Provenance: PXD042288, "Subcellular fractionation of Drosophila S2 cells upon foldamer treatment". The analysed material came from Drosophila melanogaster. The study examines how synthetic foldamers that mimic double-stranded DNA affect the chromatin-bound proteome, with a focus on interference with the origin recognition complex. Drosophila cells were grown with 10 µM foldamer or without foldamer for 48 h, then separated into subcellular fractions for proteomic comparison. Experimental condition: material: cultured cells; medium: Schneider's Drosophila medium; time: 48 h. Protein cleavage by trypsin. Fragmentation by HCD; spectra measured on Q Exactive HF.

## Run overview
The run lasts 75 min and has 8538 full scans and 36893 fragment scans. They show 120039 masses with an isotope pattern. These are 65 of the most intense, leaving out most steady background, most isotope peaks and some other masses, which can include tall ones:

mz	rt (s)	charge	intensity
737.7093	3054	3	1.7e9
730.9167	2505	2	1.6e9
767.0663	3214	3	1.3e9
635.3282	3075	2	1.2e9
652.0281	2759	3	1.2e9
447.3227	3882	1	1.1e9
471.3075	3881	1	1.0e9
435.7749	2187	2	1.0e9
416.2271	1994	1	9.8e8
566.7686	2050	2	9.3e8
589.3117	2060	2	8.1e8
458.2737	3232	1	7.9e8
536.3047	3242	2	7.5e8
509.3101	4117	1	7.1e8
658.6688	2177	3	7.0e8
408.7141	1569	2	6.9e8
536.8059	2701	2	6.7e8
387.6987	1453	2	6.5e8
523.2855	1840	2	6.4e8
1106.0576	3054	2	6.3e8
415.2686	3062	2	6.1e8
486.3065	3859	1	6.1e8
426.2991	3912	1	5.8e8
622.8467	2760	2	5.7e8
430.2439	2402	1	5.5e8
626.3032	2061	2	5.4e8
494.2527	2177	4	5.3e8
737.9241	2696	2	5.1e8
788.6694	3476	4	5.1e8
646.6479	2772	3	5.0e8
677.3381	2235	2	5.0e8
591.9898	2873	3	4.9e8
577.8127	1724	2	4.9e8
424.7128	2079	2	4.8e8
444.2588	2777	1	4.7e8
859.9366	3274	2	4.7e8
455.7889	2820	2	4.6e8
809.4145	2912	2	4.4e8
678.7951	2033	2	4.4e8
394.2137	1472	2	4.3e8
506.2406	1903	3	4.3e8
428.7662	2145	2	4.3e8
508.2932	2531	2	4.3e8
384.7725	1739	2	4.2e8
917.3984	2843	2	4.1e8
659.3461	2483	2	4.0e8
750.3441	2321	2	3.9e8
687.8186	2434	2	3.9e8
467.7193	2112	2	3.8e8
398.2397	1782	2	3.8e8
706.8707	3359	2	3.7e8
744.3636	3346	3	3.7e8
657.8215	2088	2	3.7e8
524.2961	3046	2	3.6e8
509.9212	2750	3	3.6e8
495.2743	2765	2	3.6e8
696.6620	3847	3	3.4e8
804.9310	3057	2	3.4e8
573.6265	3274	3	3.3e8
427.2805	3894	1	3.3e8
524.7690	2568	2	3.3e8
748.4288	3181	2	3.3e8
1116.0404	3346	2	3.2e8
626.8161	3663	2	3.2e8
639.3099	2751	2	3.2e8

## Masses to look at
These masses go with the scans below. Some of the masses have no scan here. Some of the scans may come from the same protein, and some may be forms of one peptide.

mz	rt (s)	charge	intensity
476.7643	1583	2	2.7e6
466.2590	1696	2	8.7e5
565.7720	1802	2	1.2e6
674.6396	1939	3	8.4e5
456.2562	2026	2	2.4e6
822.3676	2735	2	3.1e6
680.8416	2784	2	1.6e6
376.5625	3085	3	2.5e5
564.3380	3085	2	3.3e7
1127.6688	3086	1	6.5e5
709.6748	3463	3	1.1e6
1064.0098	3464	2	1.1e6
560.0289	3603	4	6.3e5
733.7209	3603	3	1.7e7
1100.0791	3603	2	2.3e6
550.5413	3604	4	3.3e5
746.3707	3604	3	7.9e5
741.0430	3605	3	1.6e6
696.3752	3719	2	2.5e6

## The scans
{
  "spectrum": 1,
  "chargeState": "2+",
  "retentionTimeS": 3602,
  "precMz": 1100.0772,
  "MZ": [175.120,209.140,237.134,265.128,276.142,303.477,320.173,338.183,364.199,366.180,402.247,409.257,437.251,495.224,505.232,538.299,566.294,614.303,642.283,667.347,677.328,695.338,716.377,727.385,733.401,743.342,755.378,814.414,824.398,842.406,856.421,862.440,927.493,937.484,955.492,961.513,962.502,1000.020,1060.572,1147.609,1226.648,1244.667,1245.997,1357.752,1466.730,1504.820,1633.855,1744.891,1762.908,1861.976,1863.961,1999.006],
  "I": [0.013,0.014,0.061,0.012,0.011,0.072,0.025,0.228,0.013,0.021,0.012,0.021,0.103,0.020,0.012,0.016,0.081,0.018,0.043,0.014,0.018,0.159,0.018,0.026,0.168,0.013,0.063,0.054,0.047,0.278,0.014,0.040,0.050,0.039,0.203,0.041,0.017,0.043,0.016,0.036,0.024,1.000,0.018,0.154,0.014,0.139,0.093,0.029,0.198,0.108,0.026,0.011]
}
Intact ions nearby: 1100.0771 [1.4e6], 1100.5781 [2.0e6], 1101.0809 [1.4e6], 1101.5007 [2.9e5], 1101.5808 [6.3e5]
Top hit: TVHVEEFIPSVVEPSFGIGR (firm, 99%)
From: Glycine--tRNA ligase (GlyRS, Q9VUK8)
Matched peaks: 175.120 [y1], 402.247 [y4], 733.401 [y7], 862.440 [y8], 961.513 [y9], 1060.572 [y10], 1147.609 [y11], 1244.667 [y12], 1357.752 [y13], 1504.820 [y14], 1633.855 [y15], 1762.908 [y16], 1861.976 [y17], 1000.020 [y18 2+], 338.183 [b3], 437.251 [b4], 566.294 [b5], 695.338 [b6], 842.406 [b7], 955.492 [b8], 716.377 [y7-NH3], 1226.648 [y12-H2O], 1744.891 [y16-H2O], 320.173 [b3-H2O], 677.328 [b6-H2O], 824.398 [b7-H2O], 937.484 [b8-H2O], 409.257 [a4], 538.299 [a5], 667.347 [a6], 814.414 [a7], 927.493 [a8], 209.140 [int. VH-CO], 237.134 [int. VH], 366.180 [int. HVE], 495.224 [int. HVEE], 505.232 [int. VEEF]

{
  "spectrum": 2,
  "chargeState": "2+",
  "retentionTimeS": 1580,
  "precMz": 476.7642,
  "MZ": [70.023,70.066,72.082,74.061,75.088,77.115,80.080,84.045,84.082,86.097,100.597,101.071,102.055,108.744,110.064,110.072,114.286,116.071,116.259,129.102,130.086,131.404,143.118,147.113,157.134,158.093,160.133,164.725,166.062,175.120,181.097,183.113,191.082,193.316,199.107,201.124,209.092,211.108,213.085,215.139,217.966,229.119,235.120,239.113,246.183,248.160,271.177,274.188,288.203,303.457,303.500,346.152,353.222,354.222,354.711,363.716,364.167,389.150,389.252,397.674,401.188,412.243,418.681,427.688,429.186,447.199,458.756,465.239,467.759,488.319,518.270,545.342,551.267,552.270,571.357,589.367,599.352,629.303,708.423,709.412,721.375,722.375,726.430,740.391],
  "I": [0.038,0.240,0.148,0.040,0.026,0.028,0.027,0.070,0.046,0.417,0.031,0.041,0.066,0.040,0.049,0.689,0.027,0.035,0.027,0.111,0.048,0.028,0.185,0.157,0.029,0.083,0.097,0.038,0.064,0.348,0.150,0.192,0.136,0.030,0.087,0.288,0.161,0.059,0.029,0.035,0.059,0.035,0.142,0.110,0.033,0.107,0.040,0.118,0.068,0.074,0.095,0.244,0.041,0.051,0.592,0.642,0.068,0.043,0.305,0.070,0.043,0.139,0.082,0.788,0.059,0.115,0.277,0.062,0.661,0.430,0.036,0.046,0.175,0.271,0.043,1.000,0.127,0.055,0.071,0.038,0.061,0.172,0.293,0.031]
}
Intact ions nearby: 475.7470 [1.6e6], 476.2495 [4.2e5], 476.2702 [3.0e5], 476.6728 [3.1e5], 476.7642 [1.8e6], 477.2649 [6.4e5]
Top hit: EPHTVTLR (firm, 99%)
From: Glycine--tRNA ligase (GlyRS, Q9VUK8)
Matched peaks: 175.120 [y1], 288.203 [y2], 389.252 [y3], 488.319 [y4], 589.367 [y5], 726.430 [y6], 363.716 [y6 2+], 412.243 [y7 2+], 364.167 [b3], 158.093 [y1-NH3], 271.177 [y2-NH3], 571.357 [y5-H2O], 708.423 [y6-H2O], 354.711 [y6-H2O 2+], 209.092 [b2-H2O], 346.152 [b3-H2O], 447.199 [b4-H2O], 102.055 [a1], 199.107 [a2], 467.759 [p-H2O 2+], 183.113 [int. TV-H2O], 201.124 [int. TV], 215.139 [int. TL], 235.120 [int. PH], 239.113 [int. HT], 70.066 [immonium P], 72.082 [immonium V], 74.061 [immonium T], 84.045 [immonium E-H2O], 86.097 [immonium L/I], 110.072 [immonium H]

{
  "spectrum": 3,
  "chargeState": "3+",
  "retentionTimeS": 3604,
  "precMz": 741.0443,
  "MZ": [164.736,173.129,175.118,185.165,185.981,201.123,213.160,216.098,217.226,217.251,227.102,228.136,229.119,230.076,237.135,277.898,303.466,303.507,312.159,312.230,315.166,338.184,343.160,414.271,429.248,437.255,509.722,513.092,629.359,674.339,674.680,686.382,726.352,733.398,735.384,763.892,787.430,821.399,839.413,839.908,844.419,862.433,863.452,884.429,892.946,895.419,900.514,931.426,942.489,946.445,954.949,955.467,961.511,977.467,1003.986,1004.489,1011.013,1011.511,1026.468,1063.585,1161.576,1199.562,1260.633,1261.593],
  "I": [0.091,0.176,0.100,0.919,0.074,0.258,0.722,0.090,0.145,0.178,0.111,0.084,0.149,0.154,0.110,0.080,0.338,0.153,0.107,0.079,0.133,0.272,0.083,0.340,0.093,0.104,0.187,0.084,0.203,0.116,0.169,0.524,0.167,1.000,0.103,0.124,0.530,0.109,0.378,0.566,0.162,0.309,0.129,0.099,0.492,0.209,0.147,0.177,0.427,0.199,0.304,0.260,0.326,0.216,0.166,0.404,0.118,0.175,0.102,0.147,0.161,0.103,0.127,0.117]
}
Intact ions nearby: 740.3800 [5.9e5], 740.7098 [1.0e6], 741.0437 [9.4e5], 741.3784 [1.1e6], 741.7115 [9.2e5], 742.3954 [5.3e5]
Top hit: TVHVEEFIPSVVEPSFGIGR with a sodium ion in place of a proton (+21.982 Da); the site is not settled (tentative, 40%); or something unlisted (tentative, 60%)
From: Glycine--tRNA ligase (GlyRS, Q9VUK8), if the peptide is right
Matched peaks: 175.118 [y1], 733.398 [y7], 862.433 [y8], 961.511 [y9], 892.946 [y16 2+], 942.489 [y17 2+], 1011.013 [y18 2+], 674.339 [y18 3+], 201.123 [b2], 338.184 [b3], 437.255 [b4], 977.467 [b8], 1161.576 [b10], 1260.633 [b11], 844.419 [y8-H2O], 884.429 [y16-NH3 2+], 173.129 [a2], 735.384 [p-NH3 3+], 228.136 [int. GIG], 1011.511 [y18 2+ iso1]

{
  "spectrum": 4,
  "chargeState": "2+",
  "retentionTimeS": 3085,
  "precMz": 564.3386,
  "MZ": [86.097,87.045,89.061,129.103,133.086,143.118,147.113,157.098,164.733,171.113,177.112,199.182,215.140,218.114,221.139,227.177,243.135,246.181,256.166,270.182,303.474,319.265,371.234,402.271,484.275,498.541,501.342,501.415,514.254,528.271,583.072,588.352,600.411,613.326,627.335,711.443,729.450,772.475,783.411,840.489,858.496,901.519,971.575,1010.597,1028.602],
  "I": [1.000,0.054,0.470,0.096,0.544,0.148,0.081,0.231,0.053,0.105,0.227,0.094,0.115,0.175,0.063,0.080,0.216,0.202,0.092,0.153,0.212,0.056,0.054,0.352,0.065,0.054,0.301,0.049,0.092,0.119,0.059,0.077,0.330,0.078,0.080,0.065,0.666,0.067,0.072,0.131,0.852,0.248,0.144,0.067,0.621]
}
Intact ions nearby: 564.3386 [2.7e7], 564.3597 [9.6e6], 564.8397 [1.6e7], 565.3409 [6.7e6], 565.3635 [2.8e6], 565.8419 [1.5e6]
Top hit: VGLEEVVGVVK (firm, 99%)
From: Glycine--tRNA ligase (GlyRS, Q9VUK8)
Matched peaks: 147.113 [y1], 246.181 [y2], 402.271 [y4], 501.342 [y5], 600.411 [y6], 729.450 [y7], 858.496 [y8], 971.575 [y9], 1028.602 [y10], 157.098 [b2], 270.182 [b3], 528.271 [b5], 627.335 [b6], 711.443 [y7-H2O], 840.489 [y8-H2O], 1010.597 [y10-H2O], 129.103 [a2], 143.118 [int. GL-CO], 171.113 [int. GL], 215.140 [int. LE-CO], 243.135 [int. LE], 256.166 [int. VVG], 86.097 [immonium L/I]

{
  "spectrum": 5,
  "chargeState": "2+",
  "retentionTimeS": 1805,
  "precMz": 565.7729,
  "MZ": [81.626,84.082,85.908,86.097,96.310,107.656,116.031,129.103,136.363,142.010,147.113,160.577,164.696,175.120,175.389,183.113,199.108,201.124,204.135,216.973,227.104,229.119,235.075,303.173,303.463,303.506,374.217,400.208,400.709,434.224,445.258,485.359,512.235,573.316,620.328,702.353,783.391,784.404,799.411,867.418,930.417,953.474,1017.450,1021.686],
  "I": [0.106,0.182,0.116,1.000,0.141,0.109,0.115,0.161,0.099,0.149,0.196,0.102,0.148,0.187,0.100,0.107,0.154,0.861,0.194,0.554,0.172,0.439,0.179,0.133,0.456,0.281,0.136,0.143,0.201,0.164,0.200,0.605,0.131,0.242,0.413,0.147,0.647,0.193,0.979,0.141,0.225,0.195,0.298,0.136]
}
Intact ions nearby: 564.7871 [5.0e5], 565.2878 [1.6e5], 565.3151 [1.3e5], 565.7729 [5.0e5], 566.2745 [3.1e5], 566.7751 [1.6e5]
Top hit: ISM(+15.99)YSVETGK (firm, 99%)
From: Uncharacterized protein (Ski8, Q9XZ19)
Matched peaks: 147.113 [y1], 204.135 [y2], 434.224 [y4], 620.328 [y6], 783.391 [y7], 930.417 [y8], 1017.450 [y9], 201.124 [b2], 129.103 [y1-H2O], 183.113 [b2-H2O], 84.082 [immonium K-NH3], 86.097 [immonium L/I]

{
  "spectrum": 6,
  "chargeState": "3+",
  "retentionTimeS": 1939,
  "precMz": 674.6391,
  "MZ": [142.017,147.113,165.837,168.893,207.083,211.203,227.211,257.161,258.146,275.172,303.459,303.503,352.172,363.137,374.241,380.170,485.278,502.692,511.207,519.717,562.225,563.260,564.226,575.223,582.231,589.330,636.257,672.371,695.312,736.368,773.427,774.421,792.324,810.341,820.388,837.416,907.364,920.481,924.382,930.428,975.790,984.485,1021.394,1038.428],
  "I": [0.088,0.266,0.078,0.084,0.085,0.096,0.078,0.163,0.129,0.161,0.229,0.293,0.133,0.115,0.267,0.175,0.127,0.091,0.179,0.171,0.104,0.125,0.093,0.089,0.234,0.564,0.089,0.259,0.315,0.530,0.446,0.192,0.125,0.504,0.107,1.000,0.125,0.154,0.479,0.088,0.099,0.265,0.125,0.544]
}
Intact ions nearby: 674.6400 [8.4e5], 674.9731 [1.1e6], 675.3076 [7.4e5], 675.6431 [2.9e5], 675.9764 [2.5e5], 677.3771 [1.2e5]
Top hit: GGAGHSDLDNNFTM(+15.99)SQVQK (firm, 99%)
From: ATP-binding cassette sub-family F member 1 (Dmel\CG1703, Q9VYW4)
Matched peaks: 147.113 [y1], 275.172 [y2], 374.241 [y3], 589.330 [y5], 736.368 [y6], 837.416 [y7], 984.485 [y8], 380.170 [b5], 582.231 [b7], 695.312 [b8], 810.341 [b9], 924.382 [b10], 1038.428 [b11], 519.717 [b11 2+], 257.161 [y2-H2O], 258.146 [y2-NH3], 485.278 [y4-NH3], 672.371 [y6-CH4SO], 820.388 [y7-NH3], 920.481 [y8-CH4SO], 792.324 [b9-H2O], 907.364 [b10-NH3], 1021.394 [b11-NH3], 511.207 [b11-NH3 2+], 352.172 [a5], 363.137 [int. M(+15.99)SQ]

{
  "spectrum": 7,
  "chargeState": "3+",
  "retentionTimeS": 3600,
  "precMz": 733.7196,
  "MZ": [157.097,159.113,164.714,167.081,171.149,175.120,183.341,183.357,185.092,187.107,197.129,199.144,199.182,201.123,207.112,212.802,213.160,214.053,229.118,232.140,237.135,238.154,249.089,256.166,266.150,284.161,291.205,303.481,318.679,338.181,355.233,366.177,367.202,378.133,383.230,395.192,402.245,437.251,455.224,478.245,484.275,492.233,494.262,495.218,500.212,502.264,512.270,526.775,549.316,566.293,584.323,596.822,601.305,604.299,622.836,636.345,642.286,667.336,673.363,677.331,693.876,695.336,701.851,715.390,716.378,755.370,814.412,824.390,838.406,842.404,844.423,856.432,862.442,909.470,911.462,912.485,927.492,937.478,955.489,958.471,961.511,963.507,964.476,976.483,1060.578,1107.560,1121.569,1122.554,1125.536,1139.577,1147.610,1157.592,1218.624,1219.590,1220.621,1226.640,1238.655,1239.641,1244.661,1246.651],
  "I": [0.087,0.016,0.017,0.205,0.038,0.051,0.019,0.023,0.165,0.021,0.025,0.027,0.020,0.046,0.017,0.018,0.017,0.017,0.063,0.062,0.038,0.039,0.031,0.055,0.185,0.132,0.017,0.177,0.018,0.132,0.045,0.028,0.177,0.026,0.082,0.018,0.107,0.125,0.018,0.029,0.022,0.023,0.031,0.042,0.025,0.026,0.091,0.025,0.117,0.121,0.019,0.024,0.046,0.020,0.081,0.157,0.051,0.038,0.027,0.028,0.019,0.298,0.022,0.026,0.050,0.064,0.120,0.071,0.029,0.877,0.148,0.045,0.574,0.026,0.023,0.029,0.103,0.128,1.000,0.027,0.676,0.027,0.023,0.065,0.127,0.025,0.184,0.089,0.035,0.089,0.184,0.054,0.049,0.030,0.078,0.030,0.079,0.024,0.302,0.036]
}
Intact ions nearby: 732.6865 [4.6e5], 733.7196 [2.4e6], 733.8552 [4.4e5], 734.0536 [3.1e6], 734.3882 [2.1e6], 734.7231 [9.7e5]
Same neutral mass as scan 1, at another charge and at about the same time. Shared peaks include that scan's b8, y1, y4, y8, y9, y10, y11 and y12.
Top hit: TVHVEEFIPSVVEPSFGIGR (firm, 99%)
From: Glycine--tRNA ligase (GlyRS, Q9VUK8)
Matched peaks: 175.120 [y1], 232.140 [y2], 402.245 [y4], 549.316 [y5], 636.345 [y6], 318.679 [y6 2+], 367.202 [y7 2+], 862.442 [y8], 961.511 [y9], 1060.578 [y10], 1147.610 [y11], 1244.661 [y12], 622.836 [y12 2+], 201.123 [b2], 338.181 [b3], 437.251 [b4], 566.293 [b5], 695.336 [b6], 842.404 [b7], 955.489 [b8], 478.245 [b8 2+], 526.775 [b9 2+], 1139.577 [b10], 1238.655 [b11], 715.390 [y7-H2O], 716.378 [y7-NH3], 844.423 [y8-H2O], 1226.640 [y12-H2O], 677.331 [b6-H2O], 824.390 [b7-H2O], 937.478 [b8-H2O], 1121.569 [b10-H2O], 1220.621 [b11-H2O], 667.336 [a6], 814.412 [a7], 927.492 [a8], 157.097 [int. PS-CO], 159.113 [int. SV-CO], 167.081 [int. PS-H2O], 171.149 [int. VV-CO], 185.092 [int. PS], 187.107 [int. SV], 199.144 [int. VV], 229.118 [int. VE], 237.135 [int. VH], 266.150 [int. PSV-H2O], 284.161 [int. PSV], 366.177 [int. HVE], 383.230 [int. PSVV], 495.218 [int. HVEE], 502.264 [int. PSFGI], 512.270 [int. PSVVE]

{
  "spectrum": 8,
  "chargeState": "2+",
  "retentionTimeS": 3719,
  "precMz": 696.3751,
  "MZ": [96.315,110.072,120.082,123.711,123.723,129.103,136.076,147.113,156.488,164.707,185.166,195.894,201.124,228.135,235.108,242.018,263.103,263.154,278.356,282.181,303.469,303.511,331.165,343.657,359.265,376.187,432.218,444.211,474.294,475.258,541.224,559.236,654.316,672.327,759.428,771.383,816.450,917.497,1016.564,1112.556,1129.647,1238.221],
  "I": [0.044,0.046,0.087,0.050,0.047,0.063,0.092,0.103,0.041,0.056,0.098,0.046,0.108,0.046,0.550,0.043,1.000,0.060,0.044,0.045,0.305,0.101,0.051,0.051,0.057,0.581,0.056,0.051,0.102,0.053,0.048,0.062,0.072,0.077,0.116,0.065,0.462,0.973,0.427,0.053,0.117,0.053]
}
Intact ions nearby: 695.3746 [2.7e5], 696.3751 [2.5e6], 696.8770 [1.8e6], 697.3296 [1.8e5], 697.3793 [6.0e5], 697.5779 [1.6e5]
Top hit: DFLVTGGLDDLVK (firm, 99%)
From: Uncharacterized protein (Ski8, Q9XZ19)
Matched peaks: 147.113 [y1], 359.265 [y3], 474.294 [y4], 759.428 [y7], 816.450 [y8], 917.497 [y9], 1016.564 [y10], 1129.647 [y11], 263.103 [b2], 376.187 [b3], 475.258 [b4], 129.103 [y1-H2O], 235.108 [a2], 201.124 [int. VT], 228.135 [int. GGL], 120.082 [immonium F]

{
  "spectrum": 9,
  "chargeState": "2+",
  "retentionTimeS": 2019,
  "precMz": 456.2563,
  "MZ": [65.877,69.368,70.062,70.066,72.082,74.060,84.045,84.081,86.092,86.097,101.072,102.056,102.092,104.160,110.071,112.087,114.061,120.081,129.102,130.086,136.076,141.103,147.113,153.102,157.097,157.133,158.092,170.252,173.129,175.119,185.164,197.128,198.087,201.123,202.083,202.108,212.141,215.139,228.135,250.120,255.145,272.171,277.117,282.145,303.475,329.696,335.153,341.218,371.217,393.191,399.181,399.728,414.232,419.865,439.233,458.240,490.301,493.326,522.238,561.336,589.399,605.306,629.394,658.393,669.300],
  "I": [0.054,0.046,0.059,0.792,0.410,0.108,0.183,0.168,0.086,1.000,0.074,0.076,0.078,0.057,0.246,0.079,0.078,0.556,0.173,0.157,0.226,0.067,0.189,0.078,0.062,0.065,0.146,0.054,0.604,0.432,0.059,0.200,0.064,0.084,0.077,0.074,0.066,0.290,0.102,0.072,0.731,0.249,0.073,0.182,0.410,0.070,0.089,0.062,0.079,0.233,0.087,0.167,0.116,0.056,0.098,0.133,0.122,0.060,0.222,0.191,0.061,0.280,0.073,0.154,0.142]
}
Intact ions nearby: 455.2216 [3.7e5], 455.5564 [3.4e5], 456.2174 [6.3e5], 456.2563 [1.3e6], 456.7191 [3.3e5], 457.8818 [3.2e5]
Top hit: no peptide assigned

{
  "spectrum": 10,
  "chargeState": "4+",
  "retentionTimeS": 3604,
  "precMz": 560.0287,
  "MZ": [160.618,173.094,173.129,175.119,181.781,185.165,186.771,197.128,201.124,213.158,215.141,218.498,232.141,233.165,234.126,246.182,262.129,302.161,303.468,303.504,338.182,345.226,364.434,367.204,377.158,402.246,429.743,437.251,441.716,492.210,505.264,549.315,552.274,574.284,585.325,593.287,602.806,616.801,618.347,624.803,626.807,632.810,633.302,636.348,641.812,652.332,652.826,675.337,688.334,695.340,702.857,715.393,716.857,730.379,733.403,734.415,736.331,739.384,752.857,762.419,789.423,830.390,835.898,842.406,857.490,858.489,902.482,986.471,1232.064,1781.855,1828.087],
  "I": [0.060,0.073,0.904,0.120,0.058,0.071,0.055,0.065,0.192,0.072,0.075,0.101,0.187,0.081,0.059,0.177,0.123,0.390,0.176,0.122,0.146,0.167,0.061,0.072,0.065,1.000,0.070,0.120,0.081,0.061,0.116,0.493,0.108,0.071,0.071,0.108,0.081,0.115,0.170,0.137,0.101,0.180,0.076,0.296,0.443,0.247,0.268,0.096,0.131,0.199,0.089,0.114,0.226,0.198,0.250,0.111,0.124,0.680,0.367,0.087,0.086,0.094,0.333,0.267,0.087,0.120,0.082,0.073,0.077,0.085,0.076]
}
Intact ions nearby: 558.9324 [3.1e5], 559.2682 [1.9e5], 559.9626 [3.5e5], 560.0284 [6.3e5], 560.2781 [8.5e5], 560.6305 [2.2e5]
Compared with scan 1, this peptide measures about 37.95 Da heavier. The peaks in common include scan 1's b3, b4, b6, b7, y1, y4 and y7.
Top hit: TVHVEEFIPSVVEPSFGIGR with a calcium ion in place of two protons (+37.947 Da); the site is not settled (good, 90%)
From: Glycine--tRNA ligase (GlyRS, Q9VUK8)
Matched peaks: 175.119 [y1], 232.141 [y2], 345.226 [y3], 402.246 [y4], 549.315 [y5], 636.348 [y6], 733.403 [y7], 367.204 [y7 2+], 593.287 [y11 2+], 641.812 [y12 2+], 201.124 [b2], 338.182 [b3], 437.251 [b4], 695.340 [b6], 842.406 [b7], 752.857 [b13 2+], 715.393 [y7-H2O], 632.810 [y12-H2O 2+], 633.302 [y12-NH3 2+], 835.898 [b15-H2O 2+], 173.129 [a2]

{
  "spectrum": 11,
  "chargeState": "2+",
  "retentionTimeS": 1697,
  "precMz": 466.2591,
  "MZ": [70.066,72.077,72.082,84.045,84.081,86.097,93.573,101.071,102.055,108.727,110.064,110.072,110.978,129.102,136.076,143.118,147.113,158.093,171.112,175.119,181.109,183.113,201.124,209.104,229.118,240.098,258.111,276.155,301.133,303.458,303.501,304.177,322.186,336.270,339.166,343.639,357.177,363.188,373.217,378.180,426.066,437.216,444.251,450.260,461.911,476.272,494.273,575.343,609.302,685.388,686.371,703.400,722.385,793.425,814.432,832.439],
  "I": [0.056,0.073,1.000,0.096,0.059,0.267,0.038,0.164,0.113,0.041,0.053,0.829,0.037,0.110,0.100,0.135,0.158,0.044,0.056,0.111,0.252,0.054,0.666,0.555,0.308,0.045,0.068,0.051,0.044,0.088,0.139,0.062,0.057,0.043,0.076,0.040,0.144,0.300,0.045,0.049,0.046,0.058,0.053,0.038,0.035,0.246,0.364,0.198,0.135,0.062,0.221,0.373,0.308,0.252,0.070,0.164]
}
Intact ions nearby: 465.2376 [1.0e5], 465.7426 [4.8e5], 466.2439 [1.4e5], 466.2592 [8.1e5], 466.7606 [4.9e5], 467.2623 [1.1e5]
Top hit: VEQVLSEK (firm, 99%)
From: ATP-binding cassette sub-family F member 1 (Dmel\CG1703, Q9VYW4)
Matched peaks: 147.113 [y1], 276.155 [y2], 363.188 [y3], 476.272 [y4], 575.343 [y5], 703.400 [y6], 832.439 [y7], 229.118 [b2], 357.177 [b3], 129.102 [y1-H2O], 685.388 [y6-H2O], 686.371 [y6-NH3], 814.432 [y7-H2O], 339.166 [b3-H2O], 201.124 [a2], 240.098 [int. EQ-H2O], 258.111 [int. EQ], 72.082 [immonium V], 84.045 [immonium E-H2O], 84.081 [immonium K-NH3], 86.097 [immonium L/I], 101.071 [immonium Q], 102.055 [immonium E]
Likely co-fragmented peptide: HAIDVGYR (2+, m/z 465.74): 175.119 [y1], 209.104 [b2], 322.186 [b3], 437.216 [b4], 494.273 [y4], 609.302 [y5], 722.385 [y6], 793.425 [y7]

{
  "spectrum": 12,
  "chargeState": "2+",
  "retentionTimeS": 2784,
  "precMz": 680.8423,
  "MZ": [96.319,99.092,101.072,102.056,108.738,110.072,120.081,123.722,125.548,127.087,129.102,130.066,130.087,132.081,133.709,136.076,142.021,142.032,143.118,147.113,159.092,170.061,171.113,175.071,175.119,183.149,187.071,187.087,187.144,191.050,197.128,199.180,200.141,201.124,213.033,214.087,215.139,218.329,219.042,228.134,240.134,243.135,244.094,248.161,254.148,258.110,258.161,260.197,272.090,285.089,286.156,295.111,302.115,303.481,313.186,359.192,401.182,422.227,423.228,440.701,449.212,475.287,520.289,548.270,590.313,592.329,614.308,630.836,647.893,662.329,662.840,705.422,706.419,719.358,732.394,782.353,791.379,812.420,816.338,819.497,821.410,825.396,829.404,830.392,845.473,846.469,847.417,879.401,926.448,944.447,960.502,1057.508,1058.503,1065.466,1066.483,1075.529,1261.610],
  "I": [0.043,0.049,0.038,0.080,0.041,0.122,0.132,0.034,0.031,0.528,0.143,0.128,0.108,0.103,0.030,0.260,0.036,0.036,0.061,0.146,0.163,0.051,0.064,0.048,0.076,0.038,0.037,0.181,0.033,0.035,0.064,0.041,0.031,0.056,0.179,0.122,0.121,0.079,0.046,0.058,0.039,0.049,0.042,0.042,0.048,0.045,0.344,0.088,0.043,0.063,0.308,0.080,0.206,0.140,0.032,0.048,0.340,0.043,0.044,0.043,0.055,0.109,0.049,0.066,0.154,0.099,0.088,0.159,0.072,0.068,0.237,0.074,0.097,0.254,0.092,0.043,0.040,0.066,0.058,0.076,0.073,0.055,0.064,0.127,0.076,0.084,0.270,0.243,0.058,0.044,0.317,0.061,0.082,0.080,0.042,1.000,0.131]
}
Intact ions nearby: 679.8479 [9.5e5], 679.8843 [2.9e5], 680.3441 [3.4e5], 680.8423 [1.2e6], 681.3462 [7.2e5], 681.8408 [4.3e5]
Top hit: VWDLQEDNTLK (firm, 99%)
From: Uncharacterized protein (Ski8, Q9XZ19)
Matched peaks: 147.113 [y1], 260.197 [y2], 475.287 [y4], 590.313 [y5], 719.358 [y6], 847.417 [y7], 960.502 [y8], 1075.529 [y9], 1261.610 [y10], 286.156 [b2], 401.182 [b3], 129.102 [y1-H2O], 130.087 [y1-NH3], 829.404 [y7-H2O], 830.392 [y7-NH3], 1057.508 [y9-H2O], 1058.503 [y9-NH3], 258.161 [a2], 101.072 [immonium Q], 102.056 [immonium E], 159.092 [immonium W]

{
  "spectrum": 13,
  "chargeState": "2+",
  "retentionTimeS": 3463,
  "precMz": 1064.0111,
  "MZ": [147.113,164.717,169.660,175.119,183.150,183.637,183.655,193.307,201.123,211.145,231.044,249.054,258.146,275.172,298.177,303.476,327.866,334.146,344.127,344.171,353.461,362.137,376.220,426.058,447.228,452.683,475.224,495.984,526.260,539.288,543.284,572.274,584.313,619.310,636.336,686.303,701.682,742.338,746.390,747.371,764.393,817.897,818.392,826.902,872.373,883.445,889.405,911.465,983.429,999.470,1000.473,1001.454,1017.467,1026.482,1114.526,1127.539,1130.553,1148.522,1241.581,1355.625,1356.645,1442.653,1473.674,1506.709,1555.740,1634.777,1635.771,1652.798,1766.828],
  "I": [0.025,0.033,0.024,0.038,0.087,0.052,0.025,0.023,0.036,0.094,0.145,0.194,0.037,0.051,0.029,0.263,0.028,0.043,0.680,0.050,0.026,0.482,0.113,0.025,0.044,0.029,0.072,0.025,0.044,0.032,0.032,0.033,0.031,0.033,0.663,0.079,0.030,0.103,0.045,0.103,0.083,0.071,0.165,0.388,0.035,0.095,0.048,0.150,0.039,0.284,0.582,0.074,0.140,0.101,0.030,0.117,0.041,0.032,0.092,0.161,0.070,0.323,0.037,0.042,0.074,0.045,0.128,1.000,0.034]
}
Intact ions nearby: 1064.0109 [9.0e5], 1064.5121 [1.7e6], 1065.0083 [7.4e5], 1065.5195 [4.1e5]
Top hit: C[+58.0055]SILPLSNNTDFQPYTQK (good, 90%)
From: Glycine--tRNA ligase (GlyRS, Q9VUK8)
Matched peaks: 147.113 [y1], 275.172 [y2], 376.220 [y3], 539.288 [y4], 636.336 [y5], 764.393 [y6], 911.465 [y7], 1026.482 [y8], 1127.539 [y9], 1241.581 [y10], 1355.625 [y11], 1442.653 [y12], 1555.740 [y13], 1652.798 [y14], 826.902 [y14 2+], 883.445 [y15 2+], 249.054 [b2], 362.137 [b3], 475.224 [b4], 572.274 [b5], 1000.473 [b9], 258.146 [y2-NH3], 619.310 [y5-NH3], 746.390 [y6-H2O], 747.371 [y6-NH3], 1634.777 [y14-H2O], 1635.771 [y14-NH3], 817.897 [y14-H2O 2+], 818.392 [y14-NH3 2+], 231.044 [b2-H2O], 344.127 [b3-H2O], 1473.674 [b13-H2O], 334.146 [a3], 447.228 [a4], 183.150 [int. LP-CO], 201.123 [int. SI], 211.145 [int. LP], 298.177 [int. PLS], 526.260 [int. PLSNN]

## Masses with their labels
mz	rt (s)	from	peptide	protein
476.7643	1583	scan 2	EPHTVTLR	GlyRS
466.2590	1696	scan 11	VEQVLSEK	ATP-binding cassette sub-family F member 1 (Q9VYW4)
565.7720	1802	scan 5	ISM(+15.99)YSVETGK	Ski8
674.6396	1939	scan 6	GGAGHSDLDNNFTM(+15.99)SQVQK	ATP-binding cassette sub-family F member 1 (Q9VYW4)
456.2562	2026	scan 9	no label	-
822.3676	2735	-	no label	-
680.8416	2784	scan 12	VWDLQEDNTLK	Ski8
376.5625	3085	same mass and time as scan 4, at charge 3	VGLEEVVGVVK	GlyRS
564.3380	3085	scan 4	VGLEEVVGVVK	GlyRS
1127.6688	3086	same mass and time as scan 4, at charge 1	VGLEEVVGVVK	GlyRS
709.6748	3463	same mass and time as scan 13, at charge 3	C[+58.0055]SILPLSNNTDFQPYTQK	GlyRS
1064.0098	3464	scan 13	C[+58.0055]SILPLSNNTDFQPYTQK	GlyRS
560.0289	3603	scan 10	TVHVEEFIPSVVEPSFGIGR with a calcium ion in place of two protons (+37.947 Da) (unlocalised)	GlyRS
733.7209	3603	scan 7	TVHVEEFIPSVVEPSFGIGR	GlyRS
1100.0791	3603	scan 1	TVHVEEFIPSVVEPSFGIGR	GlyRS
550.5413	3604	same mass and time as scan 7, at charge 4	TVHVEEFIPSVVEPSFGIGR	GlyRS
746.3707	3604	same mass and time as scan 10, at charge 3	TVHVEEFIPSVVEPSFGIGR, carrying a calcium ion in place of two protons (+37.947 Da) at an undetermined site	GlyRS
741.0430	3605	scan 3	TVHVEEFIPSVVEPSFGIGR with a sodium ion in place of a proton (+21.982 Da) (unlocalised) (only a guess)	GlyRS, if the peptide is right
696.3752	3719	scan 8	DFLVTGGLDDLVK	Ski8

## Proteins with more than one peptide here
- Scans 1, 2, 4, 7, 10 and 13: 4 peptides of Glycine--tRNA ligase (GlyRS, Q9VUK8). These scans cover residues 597-616, 649-666, 712-719 and 729-739 of its 765 residues. Scan 3 may belong here too.
- Scans 5, 8 and 12: 3 peptides of Uncharacterized protein (Ski8, Q9XZ19). These scans cover residues 53-76 and 151-160 of its 331 residues.
- Scans 6 and 11: 2 peptides of ATP-binding cassette sub-family F member 1 (Dmel\CG1703, Q9VYW4). These scans cover residues 238-245 and 320-338 of its 901 residues.